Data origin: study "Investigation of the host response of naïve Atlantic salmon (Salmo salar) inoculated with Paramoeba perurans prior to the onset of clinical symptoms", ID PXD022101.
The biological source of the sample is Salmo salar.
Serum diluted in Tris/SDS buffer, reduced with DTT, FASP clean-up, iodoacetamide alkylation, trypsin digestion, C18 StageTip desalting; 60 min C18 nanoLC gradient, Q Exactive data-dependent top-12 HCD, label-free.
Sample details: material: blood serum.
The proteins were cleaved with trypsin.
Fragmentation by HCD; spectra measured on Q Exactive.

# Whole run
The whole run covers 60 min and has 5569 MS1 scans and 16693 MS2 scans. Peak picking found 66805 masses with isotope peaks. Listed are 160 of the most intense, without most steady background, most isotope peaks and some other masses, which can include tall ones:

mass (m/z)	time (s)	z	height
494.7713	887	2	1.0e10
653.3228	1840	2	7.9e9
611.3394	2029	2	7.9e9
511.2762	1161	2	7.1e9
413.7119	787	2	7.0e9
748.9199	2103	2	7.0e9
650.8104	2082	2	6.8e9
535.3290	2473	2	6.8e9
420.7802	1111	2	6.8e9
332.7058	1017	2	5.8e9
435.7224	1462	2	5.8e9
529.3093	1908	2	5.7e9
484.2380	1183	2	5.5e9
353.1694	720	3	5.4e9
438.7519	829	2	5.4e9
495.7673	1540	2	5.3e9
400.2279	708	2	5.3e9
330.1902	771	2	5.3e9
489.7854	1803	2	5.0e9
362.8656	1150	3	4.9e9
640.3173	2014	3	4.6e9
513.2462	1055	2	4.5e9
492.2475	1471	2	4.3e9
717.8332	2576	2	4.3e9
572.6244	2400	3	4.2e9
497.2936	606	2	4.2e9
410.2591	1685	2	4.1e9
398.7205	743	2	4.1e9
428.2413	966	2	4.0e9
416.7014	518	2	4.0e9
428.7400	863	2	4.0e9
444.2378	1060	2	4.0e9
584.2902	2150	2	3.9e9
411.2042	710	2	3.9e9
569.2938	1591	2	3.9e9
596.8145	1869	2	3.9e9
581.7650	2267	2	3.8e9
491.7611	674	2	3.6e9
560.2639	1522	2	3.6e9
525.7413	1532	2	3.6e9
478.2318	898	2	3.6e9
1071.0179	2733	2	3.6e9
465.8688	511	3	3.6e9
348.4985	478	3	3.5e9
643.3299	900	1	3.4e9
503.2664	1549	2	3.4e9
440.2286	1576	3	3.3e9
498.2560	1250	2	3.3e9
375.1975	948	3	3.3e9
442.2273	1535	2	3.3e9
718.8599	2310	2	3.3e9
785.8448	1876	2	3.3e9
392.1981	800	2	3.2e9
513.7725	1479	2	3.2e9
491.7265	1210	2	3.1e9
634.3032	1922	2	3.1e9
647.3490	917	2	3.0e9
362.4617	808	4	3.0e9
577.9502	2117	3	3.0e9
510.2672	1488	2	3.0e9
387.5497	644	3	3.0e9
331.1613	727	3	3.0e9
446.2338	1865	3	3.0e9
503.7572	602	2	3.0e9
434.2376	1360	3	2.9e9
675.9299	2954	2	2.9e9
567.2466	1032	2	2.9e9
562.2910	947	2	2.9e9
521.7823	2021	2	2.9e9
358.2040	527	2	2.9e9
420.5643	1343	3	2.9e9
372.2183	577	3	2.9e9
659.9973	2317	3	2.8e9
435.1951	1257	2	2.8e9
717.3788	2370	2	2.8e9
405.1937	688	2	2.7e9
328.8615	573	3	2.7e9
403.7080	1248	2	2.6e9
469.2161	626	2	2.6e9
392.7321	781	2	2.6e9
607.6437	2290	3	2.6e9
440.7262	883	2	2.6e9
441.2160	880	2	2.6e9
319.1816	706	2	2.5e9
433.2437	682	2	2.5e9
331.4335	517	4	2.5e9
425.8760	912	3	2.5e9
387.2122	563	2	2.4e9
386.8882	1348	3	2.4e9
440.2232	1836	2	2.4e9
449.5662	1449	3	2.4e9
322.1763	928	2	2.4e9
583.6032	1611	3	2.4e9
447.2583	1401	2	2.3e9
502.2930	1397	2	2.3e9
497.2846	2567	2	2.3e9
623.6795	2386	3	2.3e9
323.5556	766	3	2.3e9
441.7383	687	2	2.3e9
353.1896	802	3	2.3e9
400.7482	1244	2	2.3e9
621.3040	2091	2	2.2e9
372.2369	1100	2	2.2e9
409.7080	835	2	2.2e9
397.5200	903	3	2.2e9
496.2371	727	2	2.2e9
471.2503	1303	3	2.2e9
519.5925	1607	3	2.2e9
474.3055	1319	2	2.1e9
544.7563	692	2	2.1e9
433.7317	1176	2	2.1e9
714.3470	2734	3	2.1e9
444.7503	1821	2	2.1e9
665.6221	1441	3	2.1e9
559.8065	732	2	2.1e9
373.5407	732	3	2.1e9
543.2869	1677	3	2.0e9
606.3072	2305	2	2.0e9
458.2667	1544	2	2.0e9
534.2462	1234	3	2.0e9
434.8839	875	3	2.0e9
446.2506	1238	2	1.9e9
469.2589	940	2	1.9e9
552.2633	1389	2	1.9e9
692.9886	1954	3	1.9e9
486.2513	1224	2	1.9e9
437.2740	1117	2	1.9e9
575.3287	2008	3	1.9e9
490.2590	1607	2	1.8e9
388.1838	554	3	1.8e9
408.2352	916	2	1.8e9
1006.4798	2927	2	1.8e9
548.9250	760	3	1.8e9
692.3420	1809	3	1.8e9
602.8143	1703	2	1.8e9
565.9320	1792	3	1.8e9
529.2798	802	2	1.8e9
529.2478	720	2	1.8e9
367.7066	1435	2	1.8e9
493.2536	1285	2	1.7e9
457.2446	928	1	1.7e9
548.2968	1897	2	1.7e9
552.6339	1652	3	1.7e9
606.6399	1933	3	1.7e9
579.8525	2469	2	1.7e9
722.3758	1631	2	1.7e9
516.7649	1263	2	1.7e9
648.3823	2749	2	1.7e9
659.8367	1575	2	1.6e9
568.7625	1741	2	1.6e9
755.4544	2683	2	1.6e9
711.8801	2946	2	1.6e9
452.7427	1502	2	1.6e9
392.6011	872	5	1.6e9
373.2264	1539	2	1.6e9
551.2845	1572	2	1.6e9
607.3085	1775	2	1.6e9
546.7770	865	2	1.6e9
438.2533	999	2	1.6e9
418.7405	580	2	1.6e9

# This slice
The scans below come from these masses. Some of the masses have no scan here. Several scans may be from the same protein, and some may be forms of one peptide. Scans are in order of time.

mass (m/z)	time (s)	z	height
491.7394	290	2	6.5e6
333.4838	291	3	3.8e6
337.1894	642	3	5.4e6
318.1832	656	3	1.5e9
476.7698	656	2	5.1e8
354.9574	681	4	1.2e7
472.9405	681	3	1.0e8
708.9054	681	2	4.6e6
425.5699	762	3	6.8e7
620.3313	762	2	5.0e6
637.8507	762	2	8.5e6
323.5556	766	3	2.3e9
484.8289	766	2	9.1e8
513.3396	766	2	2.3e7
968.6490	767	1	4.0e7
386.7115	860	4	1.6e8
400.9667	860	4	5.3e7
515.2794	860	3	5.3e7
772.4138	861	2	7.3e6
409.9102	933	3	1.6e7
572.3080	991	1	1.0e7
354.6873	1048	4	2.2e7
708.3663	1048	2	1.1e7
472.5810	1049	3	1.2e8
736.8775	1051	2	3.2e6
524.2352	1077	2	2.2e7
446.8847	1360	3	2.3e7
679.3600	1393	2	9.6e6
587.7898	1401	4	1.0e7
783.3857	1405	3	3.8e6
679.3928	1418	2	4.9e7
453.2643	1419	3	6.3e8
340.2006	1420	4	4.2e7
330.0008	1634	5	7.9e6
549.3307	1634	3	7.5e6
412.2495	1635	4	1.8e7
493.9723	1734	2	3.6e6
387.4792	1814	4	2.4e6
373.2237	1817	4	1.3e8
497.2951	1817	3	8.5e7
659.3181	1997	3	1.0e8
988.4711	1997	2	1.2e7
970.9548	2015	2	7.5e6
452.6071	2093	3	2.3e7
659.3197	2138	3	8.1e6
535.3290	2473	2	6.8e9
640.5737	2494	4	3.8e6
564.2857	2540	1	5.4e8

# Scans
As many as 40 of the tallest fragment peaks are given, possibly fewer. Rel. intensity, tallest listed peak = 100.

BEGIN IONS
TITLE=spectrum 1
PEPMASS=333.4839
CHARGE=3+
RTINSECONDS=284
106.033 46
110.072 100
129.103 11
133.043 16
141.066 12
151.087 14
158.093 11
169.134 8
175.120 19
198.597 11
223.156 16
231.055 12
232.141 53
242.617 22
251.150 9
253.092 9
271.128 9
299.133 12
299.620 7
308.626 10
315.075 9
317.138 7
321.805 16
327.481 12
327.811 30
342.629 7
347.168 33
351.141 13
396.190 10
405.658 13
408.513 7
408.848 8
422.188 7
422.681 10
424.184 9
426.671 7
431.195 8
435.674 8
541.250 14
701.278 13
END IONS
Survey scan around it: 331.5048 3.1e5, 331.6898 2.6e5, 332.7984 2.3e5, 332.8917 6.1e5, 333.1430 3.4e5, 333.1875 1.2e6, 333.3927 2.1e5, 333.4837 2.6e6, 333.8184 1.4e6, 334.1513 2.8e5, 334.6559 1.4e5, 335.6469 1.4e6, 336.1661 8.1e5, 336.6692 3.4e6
Identified fragments: y4^2 317.138, y6^2 +ID 431.195, b2 +HI 251.150, b6^2 426.671, y1-18 129.103, y4-17^2 308.626, y6-18^2 422.188, y6-17^2 422.681, a2 223.156, precursor-18^3 327.481, precursor-17^3 327.811, imm. H 110.072
ID: HIDEYRK with a calcium ion in place of two protons (+37.947 Da) (unlocalised)
Assignment confidence: 35%

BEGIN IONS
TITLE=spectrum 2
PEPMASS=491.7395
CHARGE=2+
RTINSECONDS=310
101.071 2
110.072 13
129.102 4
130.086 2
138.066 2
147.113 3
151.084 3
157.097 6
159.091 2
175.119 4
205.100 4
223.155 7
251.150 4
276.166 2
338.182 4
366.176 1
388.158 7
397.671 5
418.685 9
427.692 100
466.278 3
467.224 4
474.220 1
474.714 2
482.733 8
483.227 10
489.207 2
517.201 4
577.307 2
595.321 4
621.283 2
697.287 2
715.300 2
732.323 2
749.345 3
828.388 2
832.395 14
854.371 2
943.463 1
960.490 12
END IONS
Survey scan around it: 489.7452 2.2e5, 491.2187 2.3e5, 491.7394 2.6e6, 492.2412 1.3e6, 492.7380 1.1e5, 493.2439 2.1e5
Identified fragments: y1 +K 147.113, y3 +YR 466.278, y4 +E 595.321, y5 +D(na) 732.323, b2 +HI 251.150, b3 +D(na) 388.158, b4 +E 517.201, b6^2 +YR 418.685, y1-18 129.102, y1-17 130.086, y4-18 577.307, y5-17 715.300, y6-17 828.388, a2 223.155, a4 489.207, precursor-18^2 482.733, precursor-17^2 483.227, imm. H 110.072
ID: HIDEYRK plus a sodium ion in place of a proton (+21.982 Da), site not determined
Assignment confidence: 90%

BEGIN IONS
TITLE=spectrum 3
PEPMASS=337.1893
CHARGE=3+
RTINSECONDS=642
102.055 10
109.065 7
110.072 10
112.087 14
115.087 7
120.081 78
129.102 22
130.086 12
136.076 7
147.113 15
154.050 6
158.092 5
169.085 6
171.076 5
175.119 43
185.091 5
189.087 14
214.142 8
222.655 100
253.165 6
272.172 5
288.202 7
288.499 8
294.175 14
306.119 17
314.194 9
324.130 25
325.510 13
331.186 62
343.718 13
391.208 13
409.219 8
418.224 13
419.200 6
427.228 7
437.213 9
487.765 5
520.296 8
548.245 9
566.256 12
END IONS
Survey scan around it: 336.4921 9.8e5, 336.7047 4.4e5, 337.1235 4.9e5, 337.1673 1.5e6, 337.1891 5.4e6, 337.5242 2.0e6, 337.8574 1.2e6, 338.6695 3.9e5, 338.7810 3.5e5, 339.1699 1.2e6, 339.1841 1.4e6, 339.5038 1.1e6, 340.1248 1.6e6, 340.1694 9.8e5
Identified fragments: y1 +R 175.119, y3^2 +LR 222.655, y5^2 +IE 343.718, y6^3 +H(cam) 294.175, b2 +EH(cam) 324.130, b3 +I 437.213, b4 +E 566.256, b6^2 +LR 418.224, y1-17 158.092, y2-17 314.194, y3-17^2 214.142, b2-18 306.119, b3-18 419.200, b4-18 548.245, a1 102.055, a3 409.219, precursor-18^3 331.186, imm. H 110.072, imm. R-17 112.087
ID: EH(cam)IELRR
Assignment confidence: 35%
Next best: (cam)-EHIELRR 5%

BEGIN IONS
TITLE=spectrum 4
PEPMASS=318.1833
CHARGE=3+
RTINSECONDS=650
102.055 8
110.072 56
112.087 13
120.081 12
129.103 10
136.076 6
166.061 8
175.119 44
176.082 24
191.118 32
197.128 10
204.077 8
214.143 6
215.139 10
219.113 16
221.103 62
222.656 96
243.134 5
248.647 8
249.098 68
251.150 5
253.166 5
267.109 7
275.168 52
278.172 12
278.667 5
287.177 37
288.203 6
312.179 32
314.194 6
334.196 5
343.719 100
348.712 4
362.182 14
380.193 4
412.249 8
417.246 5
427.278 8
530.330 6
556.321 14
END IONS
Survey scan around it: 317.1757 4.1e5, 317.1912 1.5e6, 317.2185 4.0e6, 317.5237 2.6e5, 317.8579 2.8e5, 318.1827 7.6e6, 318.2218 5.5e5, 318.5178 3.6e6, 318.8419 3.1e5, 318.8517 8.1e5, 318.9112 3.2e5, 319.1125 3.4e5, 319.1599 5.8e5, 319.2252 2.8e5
Identified fragments: y1 +R 175.119, y3^2 +LR 222.656, y4^2 +E 287.177, y5^2 +I 343.719, y6^2 +H 412.249, y6^3 275.168, b2 +EH 267.109, b3 +I 380.193, y2-17 314.194, y3-17 427.278, y3-17^2 214.143, y4-17 556.321, y4-18^2 278.172, y4-17^2 278.667, b2-18 249.098, b3-18 362.182, a1 102.055, precursor-18^3 312.179, internal-IE-28 215.139, internal-IE 243.134, internal-HI 251.150, imm. H 110.072, imm. R-17 112.087
ID: EHIELRR
Assignment confidence: 99%

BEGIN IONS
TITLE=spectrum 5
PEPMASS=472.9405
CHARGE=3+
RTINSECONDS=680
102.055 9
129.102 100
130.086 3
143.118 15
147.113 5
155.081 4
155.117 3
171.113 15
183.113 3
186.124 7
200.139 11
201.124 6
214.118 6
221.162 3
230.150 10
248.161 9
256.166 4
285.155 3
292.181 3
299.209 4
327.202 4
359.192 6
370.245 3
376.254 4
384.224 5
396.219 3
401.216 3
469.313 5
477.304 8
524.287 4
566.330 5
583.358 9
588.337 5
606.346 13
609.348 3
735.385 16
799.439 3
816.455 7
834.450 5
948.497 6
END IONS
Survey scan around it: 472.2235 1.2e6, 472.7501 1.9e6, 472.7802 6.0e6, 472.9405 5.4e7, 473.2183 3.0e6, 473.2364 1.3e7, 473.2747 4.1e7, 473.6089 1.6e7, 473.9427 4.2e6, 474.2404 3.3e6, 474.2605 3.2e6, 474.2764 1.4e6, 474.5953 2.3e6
Identified fragments: y1 +K 147.113, y2 +T 248.161, y3 +K 376.254, y4 +T 477.304, y5 +E 606.346, y6 +E 735.385, y7 +V 834.450, y8 +N 948.497, y9^2 +V 524.287, y11^2 +VA 609.348, b2 +AK 200.139, b3 +V 299.209, b4 +A 370.245, b5 +V 469.313, b6 +N 583.358, b6^2 292.181, y1-18 129.102, y1-17 130.086, y2-18 230.150, y5-18 588.337, y6-18^2 359.192, y7-18 816.455, b2-17 183.113, b6-17 566.330, internal-VA-28 143.118, internal-VA 171.113, internal-VN-28 186.124, internal-VN 214.118, internal-AVN 285.155, internal-VAVN 384.224, imm. E 102.055
ID: AKVAVNVEETKTK
Assignment confidence: 99%

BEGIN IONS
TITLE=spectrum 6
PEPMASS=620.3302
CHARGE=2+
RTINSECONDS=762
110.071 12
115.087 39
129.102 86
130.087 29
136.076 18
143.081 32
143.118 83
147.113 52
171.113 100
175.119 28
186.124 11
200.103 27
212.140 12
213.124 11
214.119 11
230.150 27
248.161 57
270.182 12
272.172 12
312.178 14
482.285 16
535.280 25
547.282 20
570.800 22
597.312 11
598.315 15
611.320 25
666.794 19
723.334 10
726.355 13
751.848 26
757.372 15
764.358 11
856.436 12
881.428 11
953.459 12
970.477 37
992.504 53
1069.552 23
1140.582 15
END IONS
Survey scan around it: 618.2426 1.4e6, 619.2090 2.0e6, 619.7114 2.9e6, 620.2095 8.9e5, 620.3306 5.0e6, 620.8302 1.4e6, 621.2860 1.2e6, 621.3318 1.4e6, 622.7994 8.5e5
Identified fragments: y1 +K 147.113, y2 +T 248.161, y6 757.372, y7 +V 856.436, y8 +N 970.477, y9 +V 1069.552, y9^2 535.280, y10 +A 1140.582, y10^2 570.800, b2 +VA 171.113, b3 +V 270.182, b9 992.504, b10^2 +T 547.282, y1-18 129.102, y1-17 130.087, y2-18 230.150, y8-17 953.459, a2 143.118, precursor-18^2 611.320, internal-VN-28 186.124, internal-VN 214.119
ID: VAVNVEETKTK with a sodium ion in place of a proton (+21.982 Da) (unlocalised)
Assignment confidence: 90%

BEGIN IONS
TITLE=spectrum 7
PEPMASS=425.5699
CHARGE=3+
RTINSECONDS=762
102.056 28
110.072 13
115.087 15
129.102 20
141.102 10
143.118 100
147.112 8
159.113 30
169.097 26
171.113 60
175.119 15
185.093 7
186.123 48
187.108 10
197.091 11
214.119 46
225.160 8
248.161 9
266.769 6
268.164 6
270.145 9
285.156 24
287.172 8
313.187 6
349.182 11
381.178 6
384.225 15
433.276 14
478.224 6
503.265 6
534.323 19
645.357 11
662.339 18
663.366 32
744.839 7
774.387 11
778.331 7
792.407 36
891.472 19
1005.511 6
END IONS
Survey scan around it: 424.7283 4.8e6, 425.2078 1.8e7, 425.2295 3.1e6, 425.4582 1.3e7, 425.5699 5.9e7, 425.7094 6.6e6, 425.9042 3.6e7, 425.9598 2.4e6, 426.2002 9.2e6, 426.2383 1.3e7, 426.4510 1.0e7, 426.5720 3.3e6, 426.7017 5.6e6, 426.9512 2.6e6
Against scan 6, this peptide measures about 35.04 Da heavier. Recurring here: scan 6's b2, y1 and y2. Shifted by that mass: that scan's y6 to 792.407, y7 to 891.472, y8 to 1005.511.
Identified fragments: y1 +K 147.112, y2 +T 248.161, y3 +K(cam) 433.276, y4 +T 534.323, y5 +E 663.366, y6 +E 792.407, y7 +V 891.472, y8 +N 1005.511, y8^2 503.265, b2 +VA 171.113, b4 +VN 384.225, y1-18 129.102, y5-18 645.357, y6-18 774.387, a2 143.118, internal-VN-28 186.123, internal-VN 214.119, internal-AVN 285.156, internal-TK(cam) 287.172, internal-VNV 313.187, imm. E 102.056
ID: VAVNVEETK(cam)TK
Assignment confidence: 85%

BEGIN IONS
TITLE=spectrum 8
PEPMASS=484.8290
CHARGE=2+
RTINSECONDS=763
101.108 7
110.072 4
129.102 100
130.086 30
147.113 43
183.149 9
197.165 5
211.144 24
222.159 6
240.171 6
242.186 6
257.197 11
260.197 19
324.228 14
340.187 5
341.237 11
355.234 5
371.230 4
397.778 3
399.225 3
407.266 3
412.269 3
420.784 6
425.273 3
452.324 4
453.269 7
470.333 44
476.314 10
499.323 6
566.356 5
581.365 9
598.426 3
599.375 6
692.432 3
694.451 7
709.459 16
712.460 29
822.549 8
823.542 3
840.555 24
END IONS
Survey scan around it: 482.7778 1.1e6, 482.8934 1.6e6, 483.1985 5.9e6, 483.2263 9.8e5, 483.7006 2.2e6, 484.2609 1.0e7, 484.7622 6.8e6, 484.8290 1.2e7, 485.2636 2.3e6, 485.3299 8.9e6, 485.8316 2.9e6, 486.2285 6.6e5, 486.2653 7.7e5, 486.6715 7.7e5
Identified fragments: y1 +K 147.113, y2 +I 260.197, y4 +PL 470.333, y5 +E 599.375, y6 +L 712.460, y7 +K 840.555, y7^2 420.784, b2 +KK 257.197, b4 +LE 499.323, b6 +PL 709.459, b6^2 355.234, b7 +I 822.549, y1-18 129.102, y1-17 130.086, y2-18 242.186, y4-18 452.324, y5-18 581.365, y6-18 694.451, y7-17^2 412.269, b2-17 240.171, b6-17 692.432, a1 101.108, precursor-17^2 476.314, internal-PL-28 183.149, internal-PL 211.144, internal-PLI 324.228, internal-LEP 340.187, internal-KLE 371.230, internal-LEPL 453.269
ID: KKLEPLIK
Assignment confidence: 99%

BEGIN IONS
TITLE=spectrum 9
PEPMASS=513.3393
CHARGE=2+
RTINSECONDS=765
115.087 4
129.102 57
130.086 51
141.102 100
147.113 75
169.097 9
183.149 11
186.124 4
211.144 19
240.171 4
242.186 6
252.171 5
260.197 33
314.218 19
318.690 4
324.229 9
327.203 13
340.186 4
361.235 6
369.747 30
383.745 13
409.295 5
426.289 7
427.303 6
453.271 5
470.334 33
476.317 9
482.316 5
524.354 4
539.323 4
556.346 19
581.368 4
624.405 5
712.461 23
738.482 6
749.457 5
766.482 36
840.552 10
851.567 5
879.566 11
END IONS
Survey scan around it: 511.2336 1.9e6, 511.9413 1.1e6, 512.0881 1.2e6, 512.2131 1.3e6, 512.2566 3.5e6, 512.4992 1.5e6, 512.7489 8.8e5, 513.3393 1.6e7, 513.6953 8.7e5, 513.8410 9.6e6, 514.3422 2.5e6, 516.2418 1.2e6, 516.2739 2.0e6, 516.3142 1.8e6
Relative to scan 8, the neutral mass is about 57.02 Da heavier. Recurring here: that scan's y1, y2, y4, y6 and y7. Shifted by that mass, divided by the ion's charge: that scan's b2 to 314.218, b4 to 556.346, b6 to 766.482, b6^2 to 383.745, b7 to 879.566.
Identified fragments: y1 +K 147.113, y2 +I 260.197, y4 +PL 470.334, y6 +LE 712.461, y7 +K 840.552, b2 +K(cam)K 314.218, b3 +L 427.303, b4 +E 556.346, b5^2 +P 327.203, b6 +L 766.482, b6^2 383.745, b7 +I 879.566, y1-18 129.102, y1-17 130.086, y2-18 242.186, y5-18 581.368, b3-18 409.295, b4-17 539.323, b5-17^2 318.690, b6-17 749.457, a6 738.482, a7 851.567, internal-PL-28 183.149, internal-PL 211.144, internal-PLI 324.229, internal-LEP 340.186, internal-LEPL 453.271
ID: K(cam)KLEPLIK
Assignment confidence: 50%
Next best: (cam)-KKLEPLIK 20%

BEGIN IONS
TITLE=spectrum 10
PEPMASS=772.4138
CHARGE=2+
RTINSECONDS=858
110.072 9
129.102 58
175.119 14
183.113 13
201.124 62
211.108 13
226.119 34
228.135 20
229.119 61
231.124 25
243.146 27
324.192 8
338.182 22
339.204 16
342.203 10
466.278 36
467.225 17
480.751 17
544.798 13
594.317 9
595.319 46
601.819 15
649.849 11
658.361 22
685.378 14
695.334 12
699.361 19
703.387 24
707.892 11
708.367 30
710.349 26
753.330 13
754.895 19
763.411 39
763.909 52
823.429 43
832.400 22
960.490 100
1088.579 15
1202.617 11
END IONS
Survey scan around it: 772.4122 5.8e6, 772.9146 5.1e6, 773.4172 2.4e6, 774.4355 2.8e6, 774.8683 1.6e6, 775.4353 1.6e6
Relative to scan 2, the neutral mass is about 561.35 Da heavier. Shared peaks include that scan's y3 and y4. Shifted by that mass, divided by the ion's charge: scan 2's b6^2 to 699.361 (b11^2 here).
Identified fragments: y3 +YRK 466.278, y4 +E 595.319, y5 +D 710.349, y6 +I 823.429, y7 +H 960.490, y7^2 480.751, y8 +K 1088.579, y8^2 544.798, y9 +N 1202.617, y9^2 601.819, y10^2 +L 658.361, y11^2 +V 707.892, b2 +EV 229.119, b3 +L 342.203, b11^2 699.361, y1-18 129.102, y10-17^2 649.849, b2-18 211.108, b3-18 324.192, b6-18 703.387, a2 201.124, precursor-18^2 763.411, precursor-17^2 763.909, internal-LN 228.135, internal-NK 243.146, imm. H 110.072
ID: EVLNKHIDEYRK
Assignment confidence: 99%

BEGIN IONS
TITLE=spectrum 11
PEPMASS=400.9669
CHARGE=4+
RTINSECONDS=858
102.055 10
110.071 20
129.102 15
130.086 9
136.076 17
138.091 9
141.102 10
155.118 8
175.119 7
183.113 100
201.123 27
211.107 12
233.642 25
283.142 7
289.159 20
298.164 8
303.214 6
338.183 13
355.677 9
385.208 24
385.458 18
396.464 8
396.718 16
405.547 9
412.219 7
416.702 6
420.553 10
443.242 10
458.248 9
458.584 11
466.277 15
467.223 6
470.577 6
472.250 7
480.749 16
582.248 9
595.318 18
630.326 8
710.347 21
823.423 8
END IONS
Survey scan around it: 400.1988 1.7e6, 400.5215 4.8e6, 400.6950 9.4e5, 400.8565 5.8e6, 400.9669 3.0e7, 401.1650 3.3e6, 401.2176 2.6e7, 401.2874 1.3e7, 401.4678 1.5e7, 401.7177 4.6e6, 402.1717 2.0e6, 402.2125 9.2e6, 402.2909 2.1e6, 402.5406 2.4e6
Compared with scan 10, this peptide measures about 57.03 Da heavier. The peaks in common include scan 10's y3, y4, y5, y6 and y7^2. Shifted by that mass, divided by the ion's charge: scan 10's y9^2 to 630.326.
Identified fragments: y2 +RK 303.214, y3 +Y 466.277, y3^2 233.642, y4 +E 595.318, y4^2 298.164, y5 +D 710.347, y5^2 355.677, y6 +I 823.423, y6^2 412.219, y7^2 +H 480.749, y9^2 +NK(cam) 630.326, y9^3 420.553, y10^3 +L 458.248, y1-18 129.102, y1-17 130.086, y4-18^2 289.159, b2-18 211.107, a1 102.055, a2 201.123, precursor-18^4 396.464, imm. H 110.071, imm. Y 136.076, y10^3+i 458.584
ID: EVLNK(cam)HIDEYRK
Assignment confidence: 70%

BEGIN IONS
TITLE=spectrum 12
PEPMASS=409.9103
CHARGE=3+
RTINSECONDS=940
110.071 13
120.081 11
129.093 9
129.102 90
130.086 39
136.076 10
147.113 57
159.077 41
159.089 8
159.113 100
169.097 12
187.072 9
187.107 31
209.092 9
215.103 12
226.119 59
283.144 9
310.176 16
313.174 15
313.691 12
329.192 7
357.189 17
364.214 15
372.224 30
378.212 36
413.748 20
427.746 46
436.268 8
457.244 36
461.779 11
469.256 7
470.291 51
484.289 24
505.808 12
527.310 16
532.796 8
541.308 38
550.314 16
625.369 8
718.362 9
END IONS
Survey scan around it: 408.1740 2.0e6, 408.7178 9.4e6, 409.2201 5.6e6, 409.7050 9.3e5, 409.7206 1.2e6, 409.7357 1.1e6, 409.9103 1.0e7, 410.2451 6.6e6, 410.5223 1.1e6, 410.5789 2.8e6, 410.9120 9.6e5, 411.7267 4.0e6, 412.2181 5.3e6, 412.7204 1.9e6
Identified fragments: y1 +K 147.113, y7^2 436.268, b3 +RAE 357.189, b5^2 +LR 313.691, b6^2 +E 378.212, b7^2 +V 427.746, b8^2 +L 484.289, b9^2 +N 541.308, y1-18 129.102, y1-17 130.086, y9-18^2 527.310, b9-17^2 532.796, a3 329.192
ID: RAELREVLNK
Assignment confidence: 90%

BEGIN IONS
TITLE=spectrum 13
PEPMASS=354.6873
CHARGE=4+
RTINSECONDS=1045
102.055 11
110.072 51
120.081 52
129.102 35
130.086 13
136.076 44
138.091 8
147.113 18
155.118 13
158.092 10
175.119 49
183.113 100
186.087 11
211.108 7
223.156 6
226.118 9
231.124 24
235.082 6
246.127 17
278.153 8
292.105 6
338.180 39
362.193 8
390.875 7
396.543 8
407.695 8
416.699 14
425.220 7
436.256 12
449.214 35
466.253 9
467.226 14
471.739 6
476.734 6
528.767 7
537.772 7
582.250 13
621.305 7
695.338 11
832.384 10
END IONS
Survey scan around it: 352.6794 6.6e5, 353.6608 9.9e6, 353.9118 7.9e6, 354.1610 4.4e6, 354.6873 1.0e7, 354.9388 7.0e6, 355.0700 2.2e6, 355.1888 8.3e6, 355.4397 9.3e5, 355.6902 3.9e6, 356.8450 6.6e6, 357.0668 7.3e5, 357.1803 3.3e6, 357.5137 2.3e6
Compared with scan 10, this peptide measures about 128.09 Da lighter. Moved by the same mass: scan 10's y3 to 338.180 (y2 here), y4 to 467.226 (y3 here), y5 to 582.250 (y4 here), y6 to 695.338 (y5 here), y7 to 832.384 (y6 here).
Identified fragments: y1 +R 175.119, y2 +Y 338.180, y3 +E 467.226, y4 +D 582.250, y5 +I 695.338, y6 +H 832.384, y6^2 416.699, y8^2 +NK 537.772, y9^3 +L 396.543, b10^2 621.305, y1-17 158.092, y3-18 449.214, y6-18^2 407.695, y7-18^2 471.739, y8-18^2 528.767, b2-18 211.108, b8-18^2 466.253, a1 102.055, imm. H 110.072, imm. Y 136.076
ID: EVLNKHIDEYR
Assignment confidence: 99%

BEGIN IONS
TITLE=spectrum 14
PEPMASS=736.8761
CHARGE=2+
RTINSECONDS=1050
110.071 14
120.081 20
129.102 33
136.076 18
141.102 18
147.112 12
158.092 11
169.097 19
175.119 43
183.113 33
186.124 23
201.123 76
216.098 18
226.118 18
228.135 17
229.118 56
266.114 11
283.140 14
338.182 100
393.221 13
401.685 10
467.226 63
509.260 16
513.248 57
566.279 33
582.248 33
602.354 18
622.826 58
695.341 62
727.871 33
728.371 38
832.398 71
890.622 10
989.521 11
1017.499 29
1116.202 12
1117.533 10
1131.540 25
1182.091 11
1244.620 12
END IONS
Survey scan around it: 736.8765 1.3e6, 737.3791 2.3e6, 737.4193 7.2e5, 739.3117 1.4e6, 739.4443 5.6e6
Compared with scan 13, this peptide measures about 57.02 Da heavier. The peaks in common include scan 13's y1, y2, y3, y4, y5 and y6. Shifted by that mass, divided by the ion's charge: scan 13's y8^2 to 566.279.
Identified fragments: y1 +R 175.119, y2 +Y 338.182, y3 +E 467.226, y4 +D 582.248, y5 +I 695.341, y6 +H 832.398, y7 +K(cam) 1017.499, y7^2 509.260, y8 +N 1131.540, y8^2 566.279, y9 +L 1244.620, y9^2 622.826, b2 +EV 229.118, y1-17 158.092, b8-17 989.521, a2 201.123, precursor-18^2 727.871, precursor-17^2 728.371, internal-LN 228.135, imm. H 110.071, imm. Y 136.076
ID: EVLNK(cam)HIDEYR
Assignment confidence: 75%

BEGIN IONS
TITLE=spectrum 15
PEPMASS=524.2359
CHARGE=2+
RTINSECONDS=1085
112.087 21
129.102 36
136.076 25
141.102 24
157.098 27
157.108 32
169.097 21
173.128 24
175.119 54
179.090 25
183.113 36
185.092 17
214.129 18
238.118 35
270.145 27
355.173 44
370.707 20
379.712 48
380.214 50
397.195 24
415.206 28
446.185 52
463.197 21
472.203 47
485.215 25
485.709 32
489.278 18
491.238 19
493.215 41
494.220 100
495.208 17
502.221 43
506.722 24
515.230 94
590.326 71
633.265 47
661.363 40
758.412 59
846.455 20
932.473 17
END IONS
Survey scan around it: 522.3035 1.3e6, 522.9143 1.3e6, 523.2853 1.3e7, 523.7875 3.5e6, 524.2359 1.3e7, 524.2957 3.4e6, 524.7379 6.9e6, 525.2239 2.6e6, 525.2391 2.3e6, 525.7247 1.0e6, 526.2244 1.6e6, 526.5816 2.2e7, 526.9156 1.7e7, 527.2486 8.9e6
Identified fragments: no ion series assigned
ID: no peptide assigned

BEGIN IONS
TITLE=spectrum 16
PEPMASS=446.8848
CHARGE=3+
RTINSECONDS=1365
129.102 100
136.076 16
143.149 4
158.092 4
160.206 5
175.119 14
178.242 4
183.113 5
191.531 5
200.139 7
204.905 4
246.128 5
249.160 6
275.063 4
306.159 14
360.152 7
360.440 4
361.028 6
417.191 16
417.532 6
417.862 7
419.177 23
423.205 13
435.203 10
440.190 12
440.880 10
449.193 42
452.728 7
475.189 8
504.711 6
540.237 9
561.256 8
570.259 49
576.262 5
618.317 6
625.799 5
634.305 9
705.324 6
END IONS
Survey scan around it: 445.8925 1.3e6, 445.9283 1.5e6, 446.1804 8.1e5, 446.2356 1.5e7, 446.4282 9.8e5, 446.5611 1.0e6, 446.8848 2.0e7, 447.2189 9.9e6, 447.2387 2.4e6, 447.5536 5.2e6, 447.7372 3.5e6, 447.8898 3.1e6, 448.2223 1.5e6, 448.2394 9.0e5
Identified fragments: y1 +R 175.119, y2 +M 306.159, y3 +E 435.203, y7^2 449.193, y9^2 +IE 570.259, y10^2 +K 634.305, y10^3 423.205, b2 +AK 200.139, b8^2 452.728, y1-17 158.092, y3-18 417.191, y7-18^2 440.190, y8-18^2 504.711, y9-18^2 561.256, b2-17 183.113, precursor-18^3 440.880
ID: AKIEPVVEEMR, carrying a calcium ion in place of two protons (+37.947 Da) at an undetermined site
Assignment confidence: 90%

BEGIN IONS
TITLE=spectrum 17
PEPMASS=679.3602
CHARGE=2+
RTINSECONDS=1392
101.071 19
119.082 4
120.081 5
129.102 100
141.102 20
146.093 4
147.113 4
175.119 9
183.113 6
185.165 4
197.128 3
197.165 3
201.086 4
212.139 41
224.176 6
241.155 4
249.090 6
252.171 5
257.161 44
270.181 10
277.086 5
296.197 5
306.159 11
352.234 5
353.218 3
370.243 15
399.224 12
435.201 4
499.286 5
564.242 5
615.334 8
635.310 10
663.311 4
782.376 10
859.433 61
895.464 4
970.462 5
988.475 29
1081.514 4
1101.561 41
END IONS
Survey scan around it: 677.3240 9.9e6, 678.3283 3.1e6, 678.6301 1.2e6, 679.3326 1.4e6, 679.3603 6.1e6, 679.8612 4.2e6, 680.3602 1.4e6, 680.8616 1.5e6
Relative to scan 16, the neutral mass is about 19.07 Da heavier. Recurring here: scan 16's y1, y2 and y3.
Identified fragments: y1 +R 175.119, y2 +M 306.159, y3 +E 435.201, y4 +E 564.242, y5 +V 663.311, y7 +PV 859.433, y8 +E 988.475, y9 +I 1101.561, b2 +AK(cam) 257.161, b3 +I 370.243, b4 +E 499.286, y8-18 970.462, b3-18 352.234, b3-17 353.218, internal-PV 197.128, internal-PVV 296.197
ID: AK(cam)IEPVVEEMR
Assignment confidence: 50%
Next best: (cam)-AKIEPVVEEMR 35%

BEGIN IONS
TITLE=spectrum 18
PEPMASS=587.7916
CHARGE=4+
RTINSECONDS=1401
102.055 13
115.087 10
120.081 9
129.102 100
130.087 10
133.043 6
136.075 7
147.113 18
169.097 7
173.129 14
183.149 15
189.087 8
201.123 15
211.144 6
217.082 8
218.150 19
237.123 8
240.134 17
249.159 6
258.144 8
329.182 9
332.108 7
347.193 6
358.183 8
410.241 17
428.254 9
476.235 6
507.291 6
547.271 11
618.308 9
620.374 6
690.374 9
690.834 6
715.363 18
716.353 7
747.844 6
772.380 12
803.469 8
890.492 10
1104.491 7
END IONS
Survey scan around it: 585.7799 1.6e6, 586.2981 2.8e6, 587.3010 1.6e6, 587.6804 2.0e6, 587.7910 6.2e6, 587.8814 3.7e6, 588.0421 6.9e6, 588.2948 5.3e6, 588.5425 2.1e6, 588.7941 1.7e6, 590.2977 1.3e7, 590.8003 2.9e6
Identified fragments: y1 +K 147.113, y2 +A 218.150, y3 +E 347.193, y4 +E 476.235, y5 +A 547.271, y6 +A 618.308, y7 +P 715.363, y7^2 358.183, y8 +G 772.380, y11 +GQM(ox) 1104.491, y14^2 +DFK 747.844, b2 +EK 258.144, b4 +VA 428.254, y1-18 129.102, y1-17 130.087, y2-17 201.123, y3-18 329.182, b2-18 240.134, b4-18 410.241, b5-18 507.291, b6-18 620.374, a1 102.055, internal-AP 169.097, internal-PL-28 183.149, internal-SE-28 189.087, internal-PL 211.144, internal-SE 217.082, internal-SED 332.108, imm. F 120.081
ID: EKVAPLSEDFKGQM(ox)GPAAEEAK
Assignment confidence: 99%

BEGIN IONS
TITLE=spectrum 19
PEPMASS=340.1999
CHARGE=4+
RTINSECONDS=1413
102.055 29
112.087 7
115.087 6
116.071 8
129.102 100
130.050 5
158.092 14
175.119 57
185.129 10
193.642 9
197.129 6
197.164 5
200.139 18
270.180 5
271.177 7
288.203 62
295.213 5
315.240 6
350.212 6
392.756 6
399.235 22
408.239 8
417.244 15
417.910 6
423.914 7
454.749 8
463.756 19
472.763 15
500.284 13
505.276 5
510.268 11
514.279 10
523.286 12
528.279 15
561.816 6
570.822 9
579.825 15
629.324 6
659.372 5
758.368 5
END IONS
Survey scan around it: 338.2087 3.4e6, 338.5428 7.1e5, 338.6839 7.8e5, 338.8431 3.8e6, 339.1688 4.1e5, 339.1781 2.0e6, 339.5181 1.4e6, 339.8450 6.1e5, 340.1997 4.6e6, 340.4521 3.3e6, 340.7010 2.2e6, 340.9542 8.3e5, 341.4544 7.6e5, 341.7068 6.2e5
Identified fragments: y1 +R 175.119, y2 +L 288.203, y3 +E 417.244, y5 +LE 659.372, y6^2 +R 408.239, y7^2 +E 472.763, y8^2 +T 523.286, y9^2 +L 579.825, b2 +AK 200.139, b6^2 350.212, y1-17 158.092, y2-17 271.177, y3-18 399.235, y4-18 528.279, y7-18^2 463.756, y8-18^2 514.279, y9-18^2 570.822, b3-18 295.213, internal-LTER 500.284, imm. E 102.055, imm. R-17 112.087
ID: AKLTERLEELR
Assignment confidence: 99%

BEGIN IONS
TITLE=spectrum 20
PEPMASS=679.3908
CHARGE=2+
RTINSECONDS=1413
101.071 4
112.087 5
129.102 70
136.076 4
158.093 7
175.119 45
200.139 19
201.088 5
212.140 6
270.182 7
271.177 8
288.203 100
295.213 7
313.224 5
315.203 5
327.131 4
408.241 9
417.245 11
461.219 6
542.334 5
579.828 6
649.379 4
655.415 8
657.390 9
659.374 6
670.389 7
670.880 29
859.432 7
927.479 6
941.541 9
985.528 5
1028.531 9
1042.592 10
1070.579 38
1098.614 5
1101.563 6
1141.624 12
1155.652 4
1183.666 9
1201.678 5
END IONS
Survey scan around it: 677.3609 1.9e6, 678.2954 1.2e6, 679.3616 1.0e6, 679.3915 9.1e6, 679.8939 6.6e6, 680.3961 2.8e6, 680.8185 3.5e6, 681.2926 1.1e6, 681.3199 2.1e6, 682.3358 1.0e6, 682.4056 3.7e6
Same neutral mass as scan 19, in a different charge state and at about the same time. Recurring here: that scan's b2, y1, y2, y3, y5, y6^2 and y9^2.
Identified fragments: y1 +R 175.119, y2 +L 288.203, y3 +E 417.245, y5 +LE 659.374, y6^2 +R 408.241, y9^2 +LTE 579.828, b2 +AK 200.139, b3 +L 313.224, b8 941.541, b9 +E 1070.579, b10 +L 1183.666, y1-17 158.093, y2-17 271.177, y8-17 1028.531, y9-17 1141.624, b3-18 295.213, a9 1042.592, precursor-18^2 670.389, precursor-17^2 670.880, imm. R-17 112.087
ID: AKLTERLEELR
Assignment confidence: 99%

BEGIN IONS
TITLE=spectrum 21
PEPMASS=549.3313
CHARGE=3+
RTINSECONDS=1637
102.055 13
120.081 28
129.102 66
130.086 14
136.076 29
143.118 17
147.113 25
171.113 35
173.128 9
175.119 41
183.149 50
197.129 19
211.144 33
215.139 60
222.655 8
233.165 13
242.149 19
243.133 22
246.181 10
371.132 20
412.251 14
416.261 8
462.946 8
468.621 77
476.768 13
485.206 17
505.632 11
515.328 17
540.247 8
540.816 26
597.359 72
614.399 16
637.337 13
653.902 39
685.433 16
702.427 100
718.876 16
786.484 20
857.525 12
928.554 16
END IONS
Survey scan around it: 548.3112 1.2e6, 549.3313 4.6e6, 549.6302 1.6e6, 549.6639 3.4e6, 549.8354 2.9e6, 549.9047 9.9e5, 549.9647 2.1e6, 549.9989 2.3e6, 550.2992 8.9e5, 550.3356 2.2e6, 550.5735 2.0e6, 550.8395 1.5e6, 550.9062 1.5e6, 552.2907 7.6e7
Identified fragments: y1 +R 175.119, y3^2 +LR 222.655, y7^2 476.768, y8^2 +K 540.816, y9^2 +I 597.359, y10^2 +L 653.902, y11^2 +P 702.427, y11^3 468.621, b2 +LE 243.133, b7^2 412.251, a2 215.139, imm. E 102.055
ID: LEPLIKEHIELRR
Assignment confidence: 99%
Probably co-isolated: VAAATAVVAIGR/2 at m/z 549.84, with b2 171.113, b3 242.149, y4 416.261, y5 515.328, y6 614.399, y7 685.433, y8 786.484, y9 857.525, y10 928.554

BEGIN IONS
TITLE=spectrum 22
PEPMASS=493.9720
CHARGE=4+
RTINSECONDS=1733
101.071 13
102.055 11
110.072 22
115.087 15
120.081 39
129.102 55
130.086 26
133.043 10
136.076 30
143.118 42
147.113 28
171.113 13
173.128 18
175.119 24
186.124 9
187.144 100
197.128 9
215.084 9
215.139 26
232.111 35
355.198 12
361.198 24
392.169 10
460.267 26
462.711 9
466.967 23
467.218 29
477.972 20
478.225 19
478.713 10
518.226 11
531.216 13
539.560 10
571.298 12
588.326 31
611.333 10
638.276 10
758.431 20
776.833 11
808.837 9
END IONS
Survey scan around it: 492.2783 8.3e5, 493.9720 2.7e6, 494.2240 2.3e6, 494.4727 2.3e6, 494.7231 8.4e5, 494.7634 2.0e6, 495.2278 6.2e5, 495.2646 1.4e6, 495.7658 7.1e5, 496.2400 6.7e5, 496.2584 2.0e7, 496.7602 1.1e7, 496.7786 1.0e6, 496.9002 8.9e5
Identified fragments: y1 +K 147.113, y12^2 808.837, y12^3 539.560, b2 +TL 215.139, b11^2 638.276, y1-18 129.102, y1-17 130.086, y12-64^2 776.833, b2-18 197.128, a2 187.144, precursor-64^4 477.972, imm. Q 101.071, imm. E 102.055, imm. F 120.081, imm. Y 136.076, precursor-64^4+i 478.225
ID: TLAAPYAEEYKEQM(ox)FK + a calcium ion in place of two protons (+37.947 Da) (site open)
Assignment confidence: 35%

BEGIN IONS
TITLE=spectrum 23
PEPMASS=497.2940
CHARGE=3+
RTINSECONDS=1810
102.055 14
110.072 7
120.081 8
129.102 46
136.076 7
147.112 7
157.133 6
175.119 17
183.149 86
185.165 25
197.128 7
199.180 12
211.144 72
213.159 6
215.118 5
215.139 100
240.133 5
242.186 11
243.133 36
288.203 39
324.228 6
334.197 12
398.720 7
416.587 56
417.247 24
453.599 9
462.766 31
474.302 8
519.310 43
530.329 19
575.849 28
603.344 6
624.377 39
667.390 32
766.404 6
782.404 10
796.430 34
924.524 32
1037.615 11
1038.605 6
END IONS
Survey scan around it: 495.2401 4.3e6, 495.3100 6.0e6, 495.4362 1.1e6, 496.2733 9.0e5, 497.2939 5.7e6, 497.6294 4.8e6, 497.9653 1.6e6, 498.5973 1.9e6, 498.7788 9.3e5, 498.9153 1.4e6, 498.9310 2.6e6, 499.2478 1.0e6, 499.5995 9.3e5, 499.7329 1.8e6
Relative to scan 21, this peptide measures about 156.11 Da lighter. Recurring here: scan 21's b2 and y1. Moved by the same mass, divided by the ion's charge: scan 21's y7^2 to 398.720 (y6^2 here), y8^2 to 462.766 (y7^2 here), y9^2 to 519.310 (y8^2 here), y10^2 to 575.849 (y9^2 here), y11^2 to 624.377 (y10^2 here).
Identified fragments: y1 +R 175.119, y2 +L 288.203, y3 +E 417.247, y4 +I 530.329, y5 +H 667.390, y5^2 334.197, y6 +E 796.430, y6^2 398.720, y7 +K 924.524, y7^2 462.766, y8 +I 1037.615, y8^2 519.310, y9^2 +L 575.849, y10^2 +P 624.377, y10^3 416.587, b2 +LE 243.133, a2 215.139, internal-PL-28 183.149, internal-PL 211.144, internal-IK 242.186, internal-PLI 324.228, imm. E 102.055, imm. H 110.072
ID: LEPLIKEHIELR
Assignment confidence: 99%

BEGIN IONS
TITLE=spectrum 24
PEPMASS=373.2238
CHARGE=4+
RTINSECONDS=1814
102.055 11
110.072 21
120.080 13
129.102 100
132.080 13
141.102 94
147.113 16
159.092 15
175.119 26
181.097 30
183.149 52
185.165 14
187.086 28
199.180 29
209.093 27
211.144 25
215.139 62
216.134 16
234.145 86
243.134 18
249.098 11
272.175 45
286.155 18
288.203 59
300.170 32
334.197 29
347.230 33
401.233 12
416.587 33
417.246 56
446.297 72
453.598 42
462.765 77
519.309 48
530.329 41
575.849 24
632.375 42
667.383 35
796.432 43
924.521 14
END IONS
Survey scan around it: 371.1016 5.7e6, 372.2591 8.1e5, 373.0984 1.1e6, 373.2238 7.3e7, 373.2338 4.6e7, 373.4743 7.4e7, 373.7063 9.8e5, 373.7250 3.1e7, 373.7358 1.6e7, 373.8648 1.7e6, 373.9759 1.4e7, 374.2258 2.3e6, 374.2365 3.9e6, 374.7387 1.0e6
The same neutral mass as scan 23, at another charge and at about the same time. The peaks in common include scan 23's y5, y5^2, y6, y7, y7^2, y8^2, y9^2 and y10^3.
Identified fragments: y1 +R 175.119, y2 +L 288.203, y3 +E 417.246, y4 +I 530.329, y5 +H 667.383, y5^2 334.197, y6 +E 796.432, y7 +K 924.521, y7^2 462.765, y8^2 +I 519.309, y9^2 +L 575.849, y10^3 +P 416.587, b2 +LE 243.134, a2 215.139, internal-PL-28 183.149, internal-PL 211.144, imm. E 102.055, imm. H 110.072
ID: LEPLIKEHIELR
Assignment confidence: 99%

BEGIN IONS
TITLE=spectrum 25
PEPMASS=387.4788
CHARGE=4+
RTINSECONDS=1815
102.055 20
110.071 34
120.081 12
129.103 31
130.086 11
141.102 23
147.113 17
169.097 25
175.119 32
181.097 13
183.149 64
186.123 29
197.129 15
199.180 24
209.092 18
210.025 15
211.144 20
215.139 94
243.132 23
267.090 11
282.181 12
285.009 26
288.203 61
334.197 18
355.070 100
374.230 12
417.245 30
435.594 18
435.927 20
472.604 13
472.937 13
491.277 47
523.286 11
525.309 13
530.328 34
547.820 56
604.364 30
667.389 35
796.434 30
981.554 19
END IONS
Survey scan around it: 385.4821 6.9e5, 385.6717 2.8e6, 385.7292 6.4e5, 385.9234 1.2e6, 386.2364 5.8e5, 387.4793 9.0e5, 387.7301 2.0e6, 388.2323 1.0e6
Against scan 24, the neutral mass is about 57.02 Da heavier. Shared peaks include that scan's b2, y1, y2, y3, y4, y5, y5^2 and y6. Moved by the same mass, divided by the ion's charge: scan 24's y7 to 981.554, y7^2 to 491.277, y8^2 to 547.820, y9^2 to 604.364, y10^3 to 435.594.
Identified fragments: y1 +R 175.119, y2 +L 288.203, y3 +E 417.245, y4 +I 530.328, y5 +H 667.389, y5^2 334.197, y6 +E 796.434, y7 +K(cam) 981.554, y7^2 491.277, y8^2 +I 547.820, y9^2 +L 604.364, y10^3 +P 435.594, b2 +LE 243.132, a2 215.139, internal-PL-28 183.149, internal-PL 211.144, imm. E 102.055, imm. H 110.071, y10^3+i 435.927
ID: LEPLIK(cam)EHIELR
Assignment confidence: 75%

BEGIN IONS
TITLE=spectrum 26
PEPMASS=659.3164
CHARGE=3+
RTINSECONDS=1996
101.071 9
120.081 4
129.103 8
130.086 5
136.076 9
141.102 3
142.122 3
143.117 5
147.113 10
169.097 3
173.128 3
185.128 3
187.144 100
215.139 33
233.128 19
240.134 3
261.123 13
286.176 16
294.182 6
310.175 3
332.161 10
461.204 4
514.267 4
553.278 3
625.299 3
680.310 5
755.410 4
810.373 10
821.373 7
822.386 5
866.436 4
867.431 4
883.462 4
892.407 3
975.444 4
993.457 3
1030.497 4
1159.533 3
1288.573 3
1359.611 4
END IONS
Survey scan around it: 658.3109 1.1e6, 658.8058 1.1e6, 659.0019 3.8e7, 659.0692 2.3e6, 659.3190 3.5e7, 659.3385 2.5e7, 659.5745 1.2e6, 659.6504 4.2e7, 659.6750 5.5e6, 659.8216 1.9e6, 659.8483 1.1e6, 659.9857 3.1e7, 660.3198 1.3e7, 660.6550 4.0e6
Identified fragments: y1 +K 147.113, y2 +F 294.182, y4 +QM 553.278, y6 +K(cam)E 867.431, y7 +Y 1030.497, y8 +E 1159.533, y9 +E 1288.573, y10 +A 1359.611, y10^2 680.310, y12^2 +PY 810.373, b2 +TL 215.139, b3 +A 286.176, y1-18 129.103, y1-17 130.086, a2 187.144, internal-AP-28 141.102, internal-AP 169.097, internal-LA 185.128, internal-PY-28 233.128, internal-AAP 240.134, internal-PY 261.123, internal-APY 332.161, internal-PYAE 461.204, imm. Q 101.071, imm. F 120.081, imm. Y 136.076
ID: TLAAPYAEEYK(cam)EQMFK
Assignment confidence: 35%

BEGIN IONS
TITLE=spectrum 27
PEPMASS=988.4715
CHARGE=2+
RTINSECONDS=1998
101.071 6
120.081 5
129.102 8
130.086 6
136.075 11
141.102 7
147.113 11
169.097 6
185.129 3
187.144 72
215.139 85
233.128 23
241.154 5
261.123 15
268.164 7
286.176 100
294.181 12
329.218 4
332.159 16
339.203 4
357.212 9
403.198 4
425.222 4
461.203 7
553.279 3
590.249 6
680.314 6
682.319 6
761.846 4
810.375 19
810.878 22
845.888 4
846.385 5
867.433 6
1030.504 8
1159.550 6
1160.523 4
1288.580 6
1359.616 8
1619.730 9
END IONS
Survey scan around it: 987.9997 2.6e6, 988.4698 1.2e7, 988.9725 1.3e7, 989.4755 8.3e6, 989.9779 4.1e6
Identified fragments: y1 +K 147.113, y2 +F 294.181, y3 +M 425.222, y4 +Q 553.279, y5 +E 682.319, y6 +K(cam) 867.433, y7 +Y 1030.504, y8 +E 1159.550, y9 +E 1288.580, y10 +A 1359.616, y10^2 680.314, y11^2 +Y 761.846, y12 +P 1619.730, y12^2 810.375, y13^2 +A 845.888, b2 +TL 215.139, b3 +A 286.176, b4 +A 357.212, y1-18 129.102, y1-17 130.086, b3-18 268.164, b4-18 339.203, a2 187.144, a4 329.218, internal-AP-28 141.102, internal-AP 169.097, internal-LA 185.129, internal-PY-28 233.128, internal-PY 261.123, internal-APY 332.159, internal-AAPY 403.198, internal-PYAE 461.203, imm. Q 101.071, imm. F 120.081, imm. Y 136.075, y12^2+i 810.878, y13^2+i 846.385
ID: TLAAPYAEEYK(cam)EQMFK
Assignment confidence: 40%

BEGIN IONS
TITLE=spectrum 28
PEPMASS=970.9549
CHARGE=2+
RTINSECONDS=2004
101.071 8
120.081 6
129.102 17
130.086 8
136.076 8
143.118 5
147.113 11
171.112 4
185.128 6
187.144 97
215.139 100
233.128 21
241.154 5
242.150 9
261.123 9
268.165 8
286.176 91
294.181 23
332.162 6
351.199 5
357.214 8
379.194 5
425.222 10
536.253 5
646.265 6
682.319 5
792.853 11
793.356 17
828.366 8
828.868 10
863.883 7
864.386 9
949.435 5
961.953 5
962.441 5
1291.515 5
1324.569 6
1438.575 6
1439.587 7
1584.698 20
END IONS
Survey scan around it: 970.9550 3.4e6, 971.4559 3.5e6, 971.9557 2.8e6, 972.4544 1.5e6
Identified fragments: y1 +K 147.113, y2 +F 294.181, y3 +M 425.222, y12 1584.698, y12^2 792.853, y13^2 +A 828.366, y14^2 +A 863.883, b2 +TL 215.139, b3 +A 286.176, b4 +A 357.214, y1-18 129.102, y1-17 130.086, y4-17 536.253, b3-18 268.165, a2 187.144, precursor-18^2 961.953, precursor-17^2 962.441, internal-LA 185.128, internal-PY-28 233.128, internal-PY 261.123, internal-APY 332.162, imm. Q 101.071, imm. F 120.081, imm. Y 136.076, y12^2+i 793.356, y13^2+i 828.868, y14^2+i 864.386
ID: TLAAPYAEEYKEQMFK with a sodium ion in place of a proton (+21.982 Da) (unlocalised)
Assignment confidence: 40%

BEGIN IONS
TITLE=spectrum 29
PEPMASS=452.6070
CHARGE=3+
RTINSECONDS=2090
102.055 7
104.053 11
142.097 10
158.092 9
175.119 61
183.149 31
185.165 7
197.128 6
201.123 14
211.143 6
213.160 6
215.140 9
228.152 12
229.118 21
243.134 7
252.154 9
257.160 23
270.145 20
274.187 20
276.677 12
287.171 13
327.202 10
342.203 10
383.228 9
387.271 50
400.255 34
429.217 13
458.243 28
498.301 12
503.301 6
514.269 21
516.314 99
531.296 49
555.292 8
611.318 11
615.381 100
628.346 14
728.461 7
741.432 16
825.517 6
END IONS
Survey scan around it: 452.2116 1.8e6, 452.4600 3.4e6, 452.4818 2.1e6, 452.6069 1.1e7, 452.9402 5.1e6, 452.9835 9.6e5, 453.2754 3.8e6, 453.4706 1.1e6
Identified fragments: y1 +R 175.119, y2 +V 274.187, y3 +I 387.271, y4 +E 516.314, y5 +V 615.381, y6 +I 728.461, y7 +P 825.517, b2 +TK(cam) 287.171, b3 +L 400.255, b4 +M 531.296, b5 +P 628.346, b6 +I 741.432, y1-17 158.092, y2-17 257.160, y4-18 498.301, b2-17 270.145, b3-17 383.228, b4-17 514.269, b5-17 611.318, a4 503.301, internal-PI-28 183.149, internal-IV-28 185.165, internal-VE-28 201.123, internal-PI 211.143, internal-IV 213.160, internal-EI-28 215.140, internal-VE 229.118, internal-EI 243.134, internal-IVE 342.203, imm. E 102.055, imm. M 104.053
ID: TK(cam)LMPIVEIVR
Assignment confidence: 60%
Next best: (cam)-TKLMPIVEIVR 15%

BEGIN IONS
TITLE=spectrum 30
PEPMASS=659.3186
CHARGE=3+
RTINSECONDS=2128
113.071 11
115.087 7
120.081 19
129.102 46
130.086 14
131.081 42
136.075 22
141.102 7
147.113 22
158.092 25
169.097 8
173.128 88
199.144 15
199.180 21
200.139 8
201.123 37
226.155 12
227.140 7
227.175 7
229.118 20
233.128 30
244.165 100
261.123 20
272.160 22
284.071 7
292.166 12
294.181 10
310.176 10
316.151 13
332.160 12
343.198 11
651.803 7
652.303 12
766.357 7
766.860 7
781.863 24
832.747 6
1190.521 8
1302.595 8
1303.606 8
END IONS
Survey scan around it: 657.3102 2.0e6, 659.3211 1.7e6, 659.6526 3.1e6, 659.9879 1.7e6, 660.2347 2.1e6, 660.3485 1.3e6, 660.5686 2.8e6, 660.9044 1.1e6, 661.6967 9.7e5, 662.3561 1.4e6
Identified fragments: y1 +K 147.113, y2 +F 294.181, y10 1302.595, y10^2 651.803, y12^2 +PY 781.863, b2 +(cam)-TL 272.160, b3 +A 343.198, y1-18 129.102, y1-17 130.086, a1 131.081, a2 244.165, internal-APY 332.160, imm. F 120.081, imm. Y 136.075, y10+i 1303.606
ID: (cam)-TLAAPYAEEYKEQMFK
Assignment confidence: 35%

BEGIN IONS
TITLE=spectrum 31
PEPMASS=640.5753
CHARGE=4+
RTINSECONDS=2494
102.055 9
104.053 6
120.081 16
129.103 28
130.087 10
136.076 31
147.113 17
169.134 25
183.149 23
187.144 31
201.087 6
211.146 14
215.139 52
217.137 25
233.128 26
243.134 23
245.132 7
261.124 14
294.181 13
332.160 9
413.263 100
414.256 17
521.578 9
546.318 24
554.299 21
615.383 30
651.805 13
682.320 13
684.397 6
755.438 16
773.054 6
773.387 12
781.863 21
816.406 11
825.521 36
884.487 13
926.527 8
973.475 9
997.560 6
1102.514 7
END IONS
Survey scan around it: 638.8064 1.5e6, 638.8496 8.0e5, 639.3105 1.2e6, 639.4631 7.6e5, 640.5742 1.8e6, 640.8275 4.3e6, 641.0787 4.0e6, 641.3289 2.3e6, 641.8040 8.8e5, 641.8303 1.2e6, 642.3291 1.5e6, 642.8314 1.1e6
Identified fragments: y1 +K 147.113, y2 +F 294.181, y5 +EQM 682.320, y7 +YK 973.475, y8 +E 1102.514, y10^2 +AE 651.805, y12^2 +PY 781.863, y12^3 521.578, y19^3 773.054, b2 +LE 243.134, b8 926.527, b9 +A 997.560, y1-18 129.103, y1-17 130.087, a2 215.139, internal-APY 332.160, imm. E 102.055, imm. M 104.053, imm. F 120.081, imm. Y 136.076, y19^3+i 773.387
ID: LEELRTLAAPYAEEYKEQMFK
Assignment confidence: 90%

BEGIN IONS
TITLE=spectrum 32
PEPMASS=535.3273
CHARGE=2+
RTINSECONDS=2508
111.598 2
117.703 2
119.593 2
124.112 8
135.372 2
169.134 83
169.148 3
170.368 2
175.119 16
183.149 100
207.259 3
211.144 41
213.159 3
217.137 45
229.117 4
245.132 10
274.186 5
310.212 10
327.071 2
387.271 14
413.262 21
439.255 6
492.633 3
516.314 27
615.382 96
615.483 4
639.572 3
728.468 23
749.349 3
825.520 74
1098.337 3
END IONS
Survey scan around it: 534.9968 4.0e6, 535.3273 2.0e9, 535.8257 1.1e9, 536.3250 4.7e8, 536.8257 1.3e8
Identified fragments: y1 +R 175.119, y2 +V 274.186, y3 +I 387.271, y4 +E 516.314, y5 +V 615.382, y6 +I 728.468, y7 +P 825.520, y7^2 413.262, b2 +LM 245.132, a2 217.137, internal-PI-28 183.149, internal-PI 211.144, internal-IV 213.159, internal-VE 229.117, internal-PIV 310.212, internal-PIVE 439.255
ID: LMPIVEIVR
Assignment confidence: 99%

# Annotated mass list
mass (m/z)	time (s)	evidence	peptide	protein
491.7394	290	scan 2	HIDEYRK with a sodium ion in place of a proton (+21.982 Da); the site is not settled	Apolipoprotein A-I isoform X1 (A0A1S3NQ06)
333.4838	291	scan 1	HIDEYRK with a calcium ion in place of two protons (+37.947 Da) (unlocalised) (only a guess)	Apolipoprotein A-I isoform X1 (A0A1S3NQ06), if the peptide is right
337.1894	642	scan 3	EH(cam)IELRR (only a guess)	Apolipoprotein A-I isoform X1 (A0A1S3NQ06), if the peptide is right
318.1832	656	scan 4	EHIELRR	Apolipoprotein A-I isoform X1 (A0A1S3NQ06)
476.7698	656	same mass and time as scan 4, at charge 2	EHIELRR	Apolipoprotein A-I isoform X1 (A0A1S3NQ06)
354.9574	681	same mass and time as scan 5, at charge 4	AKVAVNVEETKTK	Apolipoprotein A-I isoform X1 (A0A1S3NQ06)
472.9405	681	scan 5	AKVAVNVEETKTK	Apolipoprotein A-I isoform X1 (A0A1S3NQ06)
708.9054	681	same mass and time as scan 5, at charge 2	AKVAVNVEETKTK	Apolipoprotein A-I isoform X1 (A0A1S3NQ06)
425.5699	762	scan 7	VAVNVEETK(cam)TK	Apolipoprotein A-I isoform X1 (A0A1S3NQ06)
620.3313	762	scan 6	VAVNVEETKTK with a sodium ion in place of a proton (+21.982 Da); the site is not settled	Apolipoprotein A-I isoform X1 (A0A1S3NQ06)
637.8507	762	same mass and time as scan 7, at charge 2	VAVNVEETK(cam)TK	Apolipoprotein A-I isoform X1 (A0A1S3NQ06)
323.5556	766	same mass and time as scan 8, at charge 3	KKLEPLIK	Apolipoprotein A-I isoform X1 (A0A1S3NQ06)
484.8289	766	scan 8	KKLEPLIK	Apolipoprotein A-I isoform X1 (A0A1S3NQ06)
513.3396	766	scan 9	K(cam)KLEPLIK (uncertain)	Apolipoprotein A-I isoform X1 (A0A1S3NQ06), if the peptide is right
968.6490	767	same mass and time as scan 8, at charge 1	KKLEPLIK	Apolipoprotein A-I isoform X1 (A0A1S3NQ06)
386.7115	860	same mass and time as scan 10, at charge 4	EVLNKHIDEYRK	Apolipoprotein A-I isoform X1 (A0A1S3NQ06)
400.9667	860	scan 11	EVLNK(cam)HIDEYRK (uncertain)	Apolipoprotein A-I isoform X1 (A0A1S3NQ06), if the peptide is right
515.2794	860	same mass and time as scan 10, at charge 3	EVLNKHIDEYRK	Apolipoprotein A-I isoform X1 (A0A1S3NQ06)
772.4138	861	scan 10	EVLNKHIDEYRK	Apolipoprotein A-I isoform X1 (A0A1S3NQ06)
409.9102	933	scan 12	RAELREVLNK	Apolipoprotein A-I isoform X1 (A0A1S3NQ06)
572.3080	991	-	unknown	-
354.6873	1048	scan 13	EVLNKHIDEYR	Apolipoprotein A-I isoform X1 (A0A1S3NQ06)
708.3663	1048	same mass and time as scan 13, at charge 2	EVLNKHIDEYR	Apolipoprotein A-I isoform X1 (A0A1S3NQ06)
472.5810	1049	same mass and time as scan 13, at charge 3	EVLNKHIDEYR	Apolipoprotein A-I isoform X1 (A0A1S3NQ06)
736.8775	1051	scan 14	EVLNK(cam)HIDEYR (uncertain)	Apolipoprotein A-I isoform X1 (A0A1S3NQ06), if the peptide is right
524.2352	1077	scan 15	unknown	-
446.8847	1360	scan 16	AKIEPVVEEMR and a calcium ion in place of two protons (+37.947 Da), position not fixed by the fragments	Apolipoprotein A-I isoform X1 (A0A1S3NQ06)
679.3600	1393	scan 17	AK(cam)IEPVVEEMR (site uncertain)	Apolipoprotein A-I isoform X1 (A0A1S3NQ06)
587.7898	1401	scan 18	EKVAPLSEDFKGQM(ox)GPAAEEAK	Apolipoprotein A-I isoform X1 (A0A1S3NQ06)
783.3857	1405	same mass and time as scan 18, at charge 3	EKVAPLSEDFKGQM(ox)GPAAEEAK	Apolipoprotein A-I isoform X1 (A0A1S3NQ06)
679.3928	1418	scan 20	AKLTERLEELR	Apolipoprotein A-I isoform X1 (A0A1S3NQ06)
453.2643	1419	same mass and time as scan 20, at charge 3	AKLTERLEELR	Apolipoprotein A-I isoform X1 (A0A1S3NQ06)
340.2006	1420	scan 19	AKLTERLEELR	Apolipoprotein A-I isoform X1 (A0A1S3NQ06)
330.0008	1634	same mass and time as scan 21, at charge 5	LEPLIKEHIELRR	Apolipoprotein A-I isoform X1 (A0A1S3NQ06)
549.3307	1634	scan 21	LEPLIKEHIELRR	Apolipoprotein A-I isoform X1 (A0A1S3NQ06)
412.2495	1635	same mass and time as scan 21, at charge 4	LEPLIKEHIELRR	Apolipoprotein A-I isoform X1 (A0A1S3NQ06)
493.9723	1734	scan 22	TLAAPYAEEYKEQM(ox)FK + a calcium ion in place of two protons (+37.947 Da) (site open) (only a guess)	Apolipoprotein A-I isoform X1 (A0A1S3NQ06), if the peptide is right
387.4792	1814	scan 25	LEPLIK(cam)EHIELR (uncertain)	Apolipoprotein A-I isoform X1 (A0A1S3NQ06), if the peptide is right
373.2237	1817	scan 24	LEPLIKEHIELR	Apolipoprotein A-I isoform X1 (A0A1S3NQ06)
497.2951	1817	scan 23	LEPLIKEHIELR	Apolipoprotein A-I isoform X1 (A0A1S3NQ06)
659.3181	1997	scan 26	TLAAPYAEEYK(cam)EQMFK (only a guess)	Apolipoprotein A-I isoform X1 (A0A1S3NQ06), if the peptide is right
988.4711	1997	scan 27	TLAAPYAEEYK(cam)EQMFK (only a guess)	Apolipoprotein A-I isoform X1 (A0A1S3NQ06), if the peptide is right
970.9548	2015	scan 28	TLAAPYAEEYKEQMFK + a sodium ion in place of a proton (+21.982 Da) (site open) (only a guess)	Apolipoprotein A-I isoform X1 (A0A1S3NQ06), if the peptide is right
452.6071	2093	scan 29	TK(cam)LMPIVEIVR (uncertain)	Apolipoprotein A-I isoform X1 (A0A1S3NQ06), if the peptide is right
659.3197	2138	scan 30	(cam)-TLAAPYAEEYKEQMFK (only a guess)	Apolipoprotein A-I isoform X1 (A0A1S3NQ06), if the peptide is right
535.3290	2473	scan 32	LMPIVEIVR	Apolipoprotein A-I isoform X1 (A0A1S3NQ06)
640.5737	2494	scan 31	LEELRTLAAPYAEEYKEQMFK	Apolipoprotein A-I isoform X1 (A0A1S3NQ06)
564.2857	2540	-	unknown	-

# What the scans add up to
- Scans 2, 4, 5, 6, 7, 8, 10, 12, 13, 16, 17, 18, 19, 20, 21, 23, 24, 31 and 32: 15 peptides of Apolipoprotein A-I isoform X1 (LOC100136573, A0A1S3NQ06). These scans cover residues 121-151, 159-218 and 225-246 of its 262 residues. Scans 1, 3, 9, 11, 14, 22, 25, 26, 27, 28, 29 and 30 may belong here too.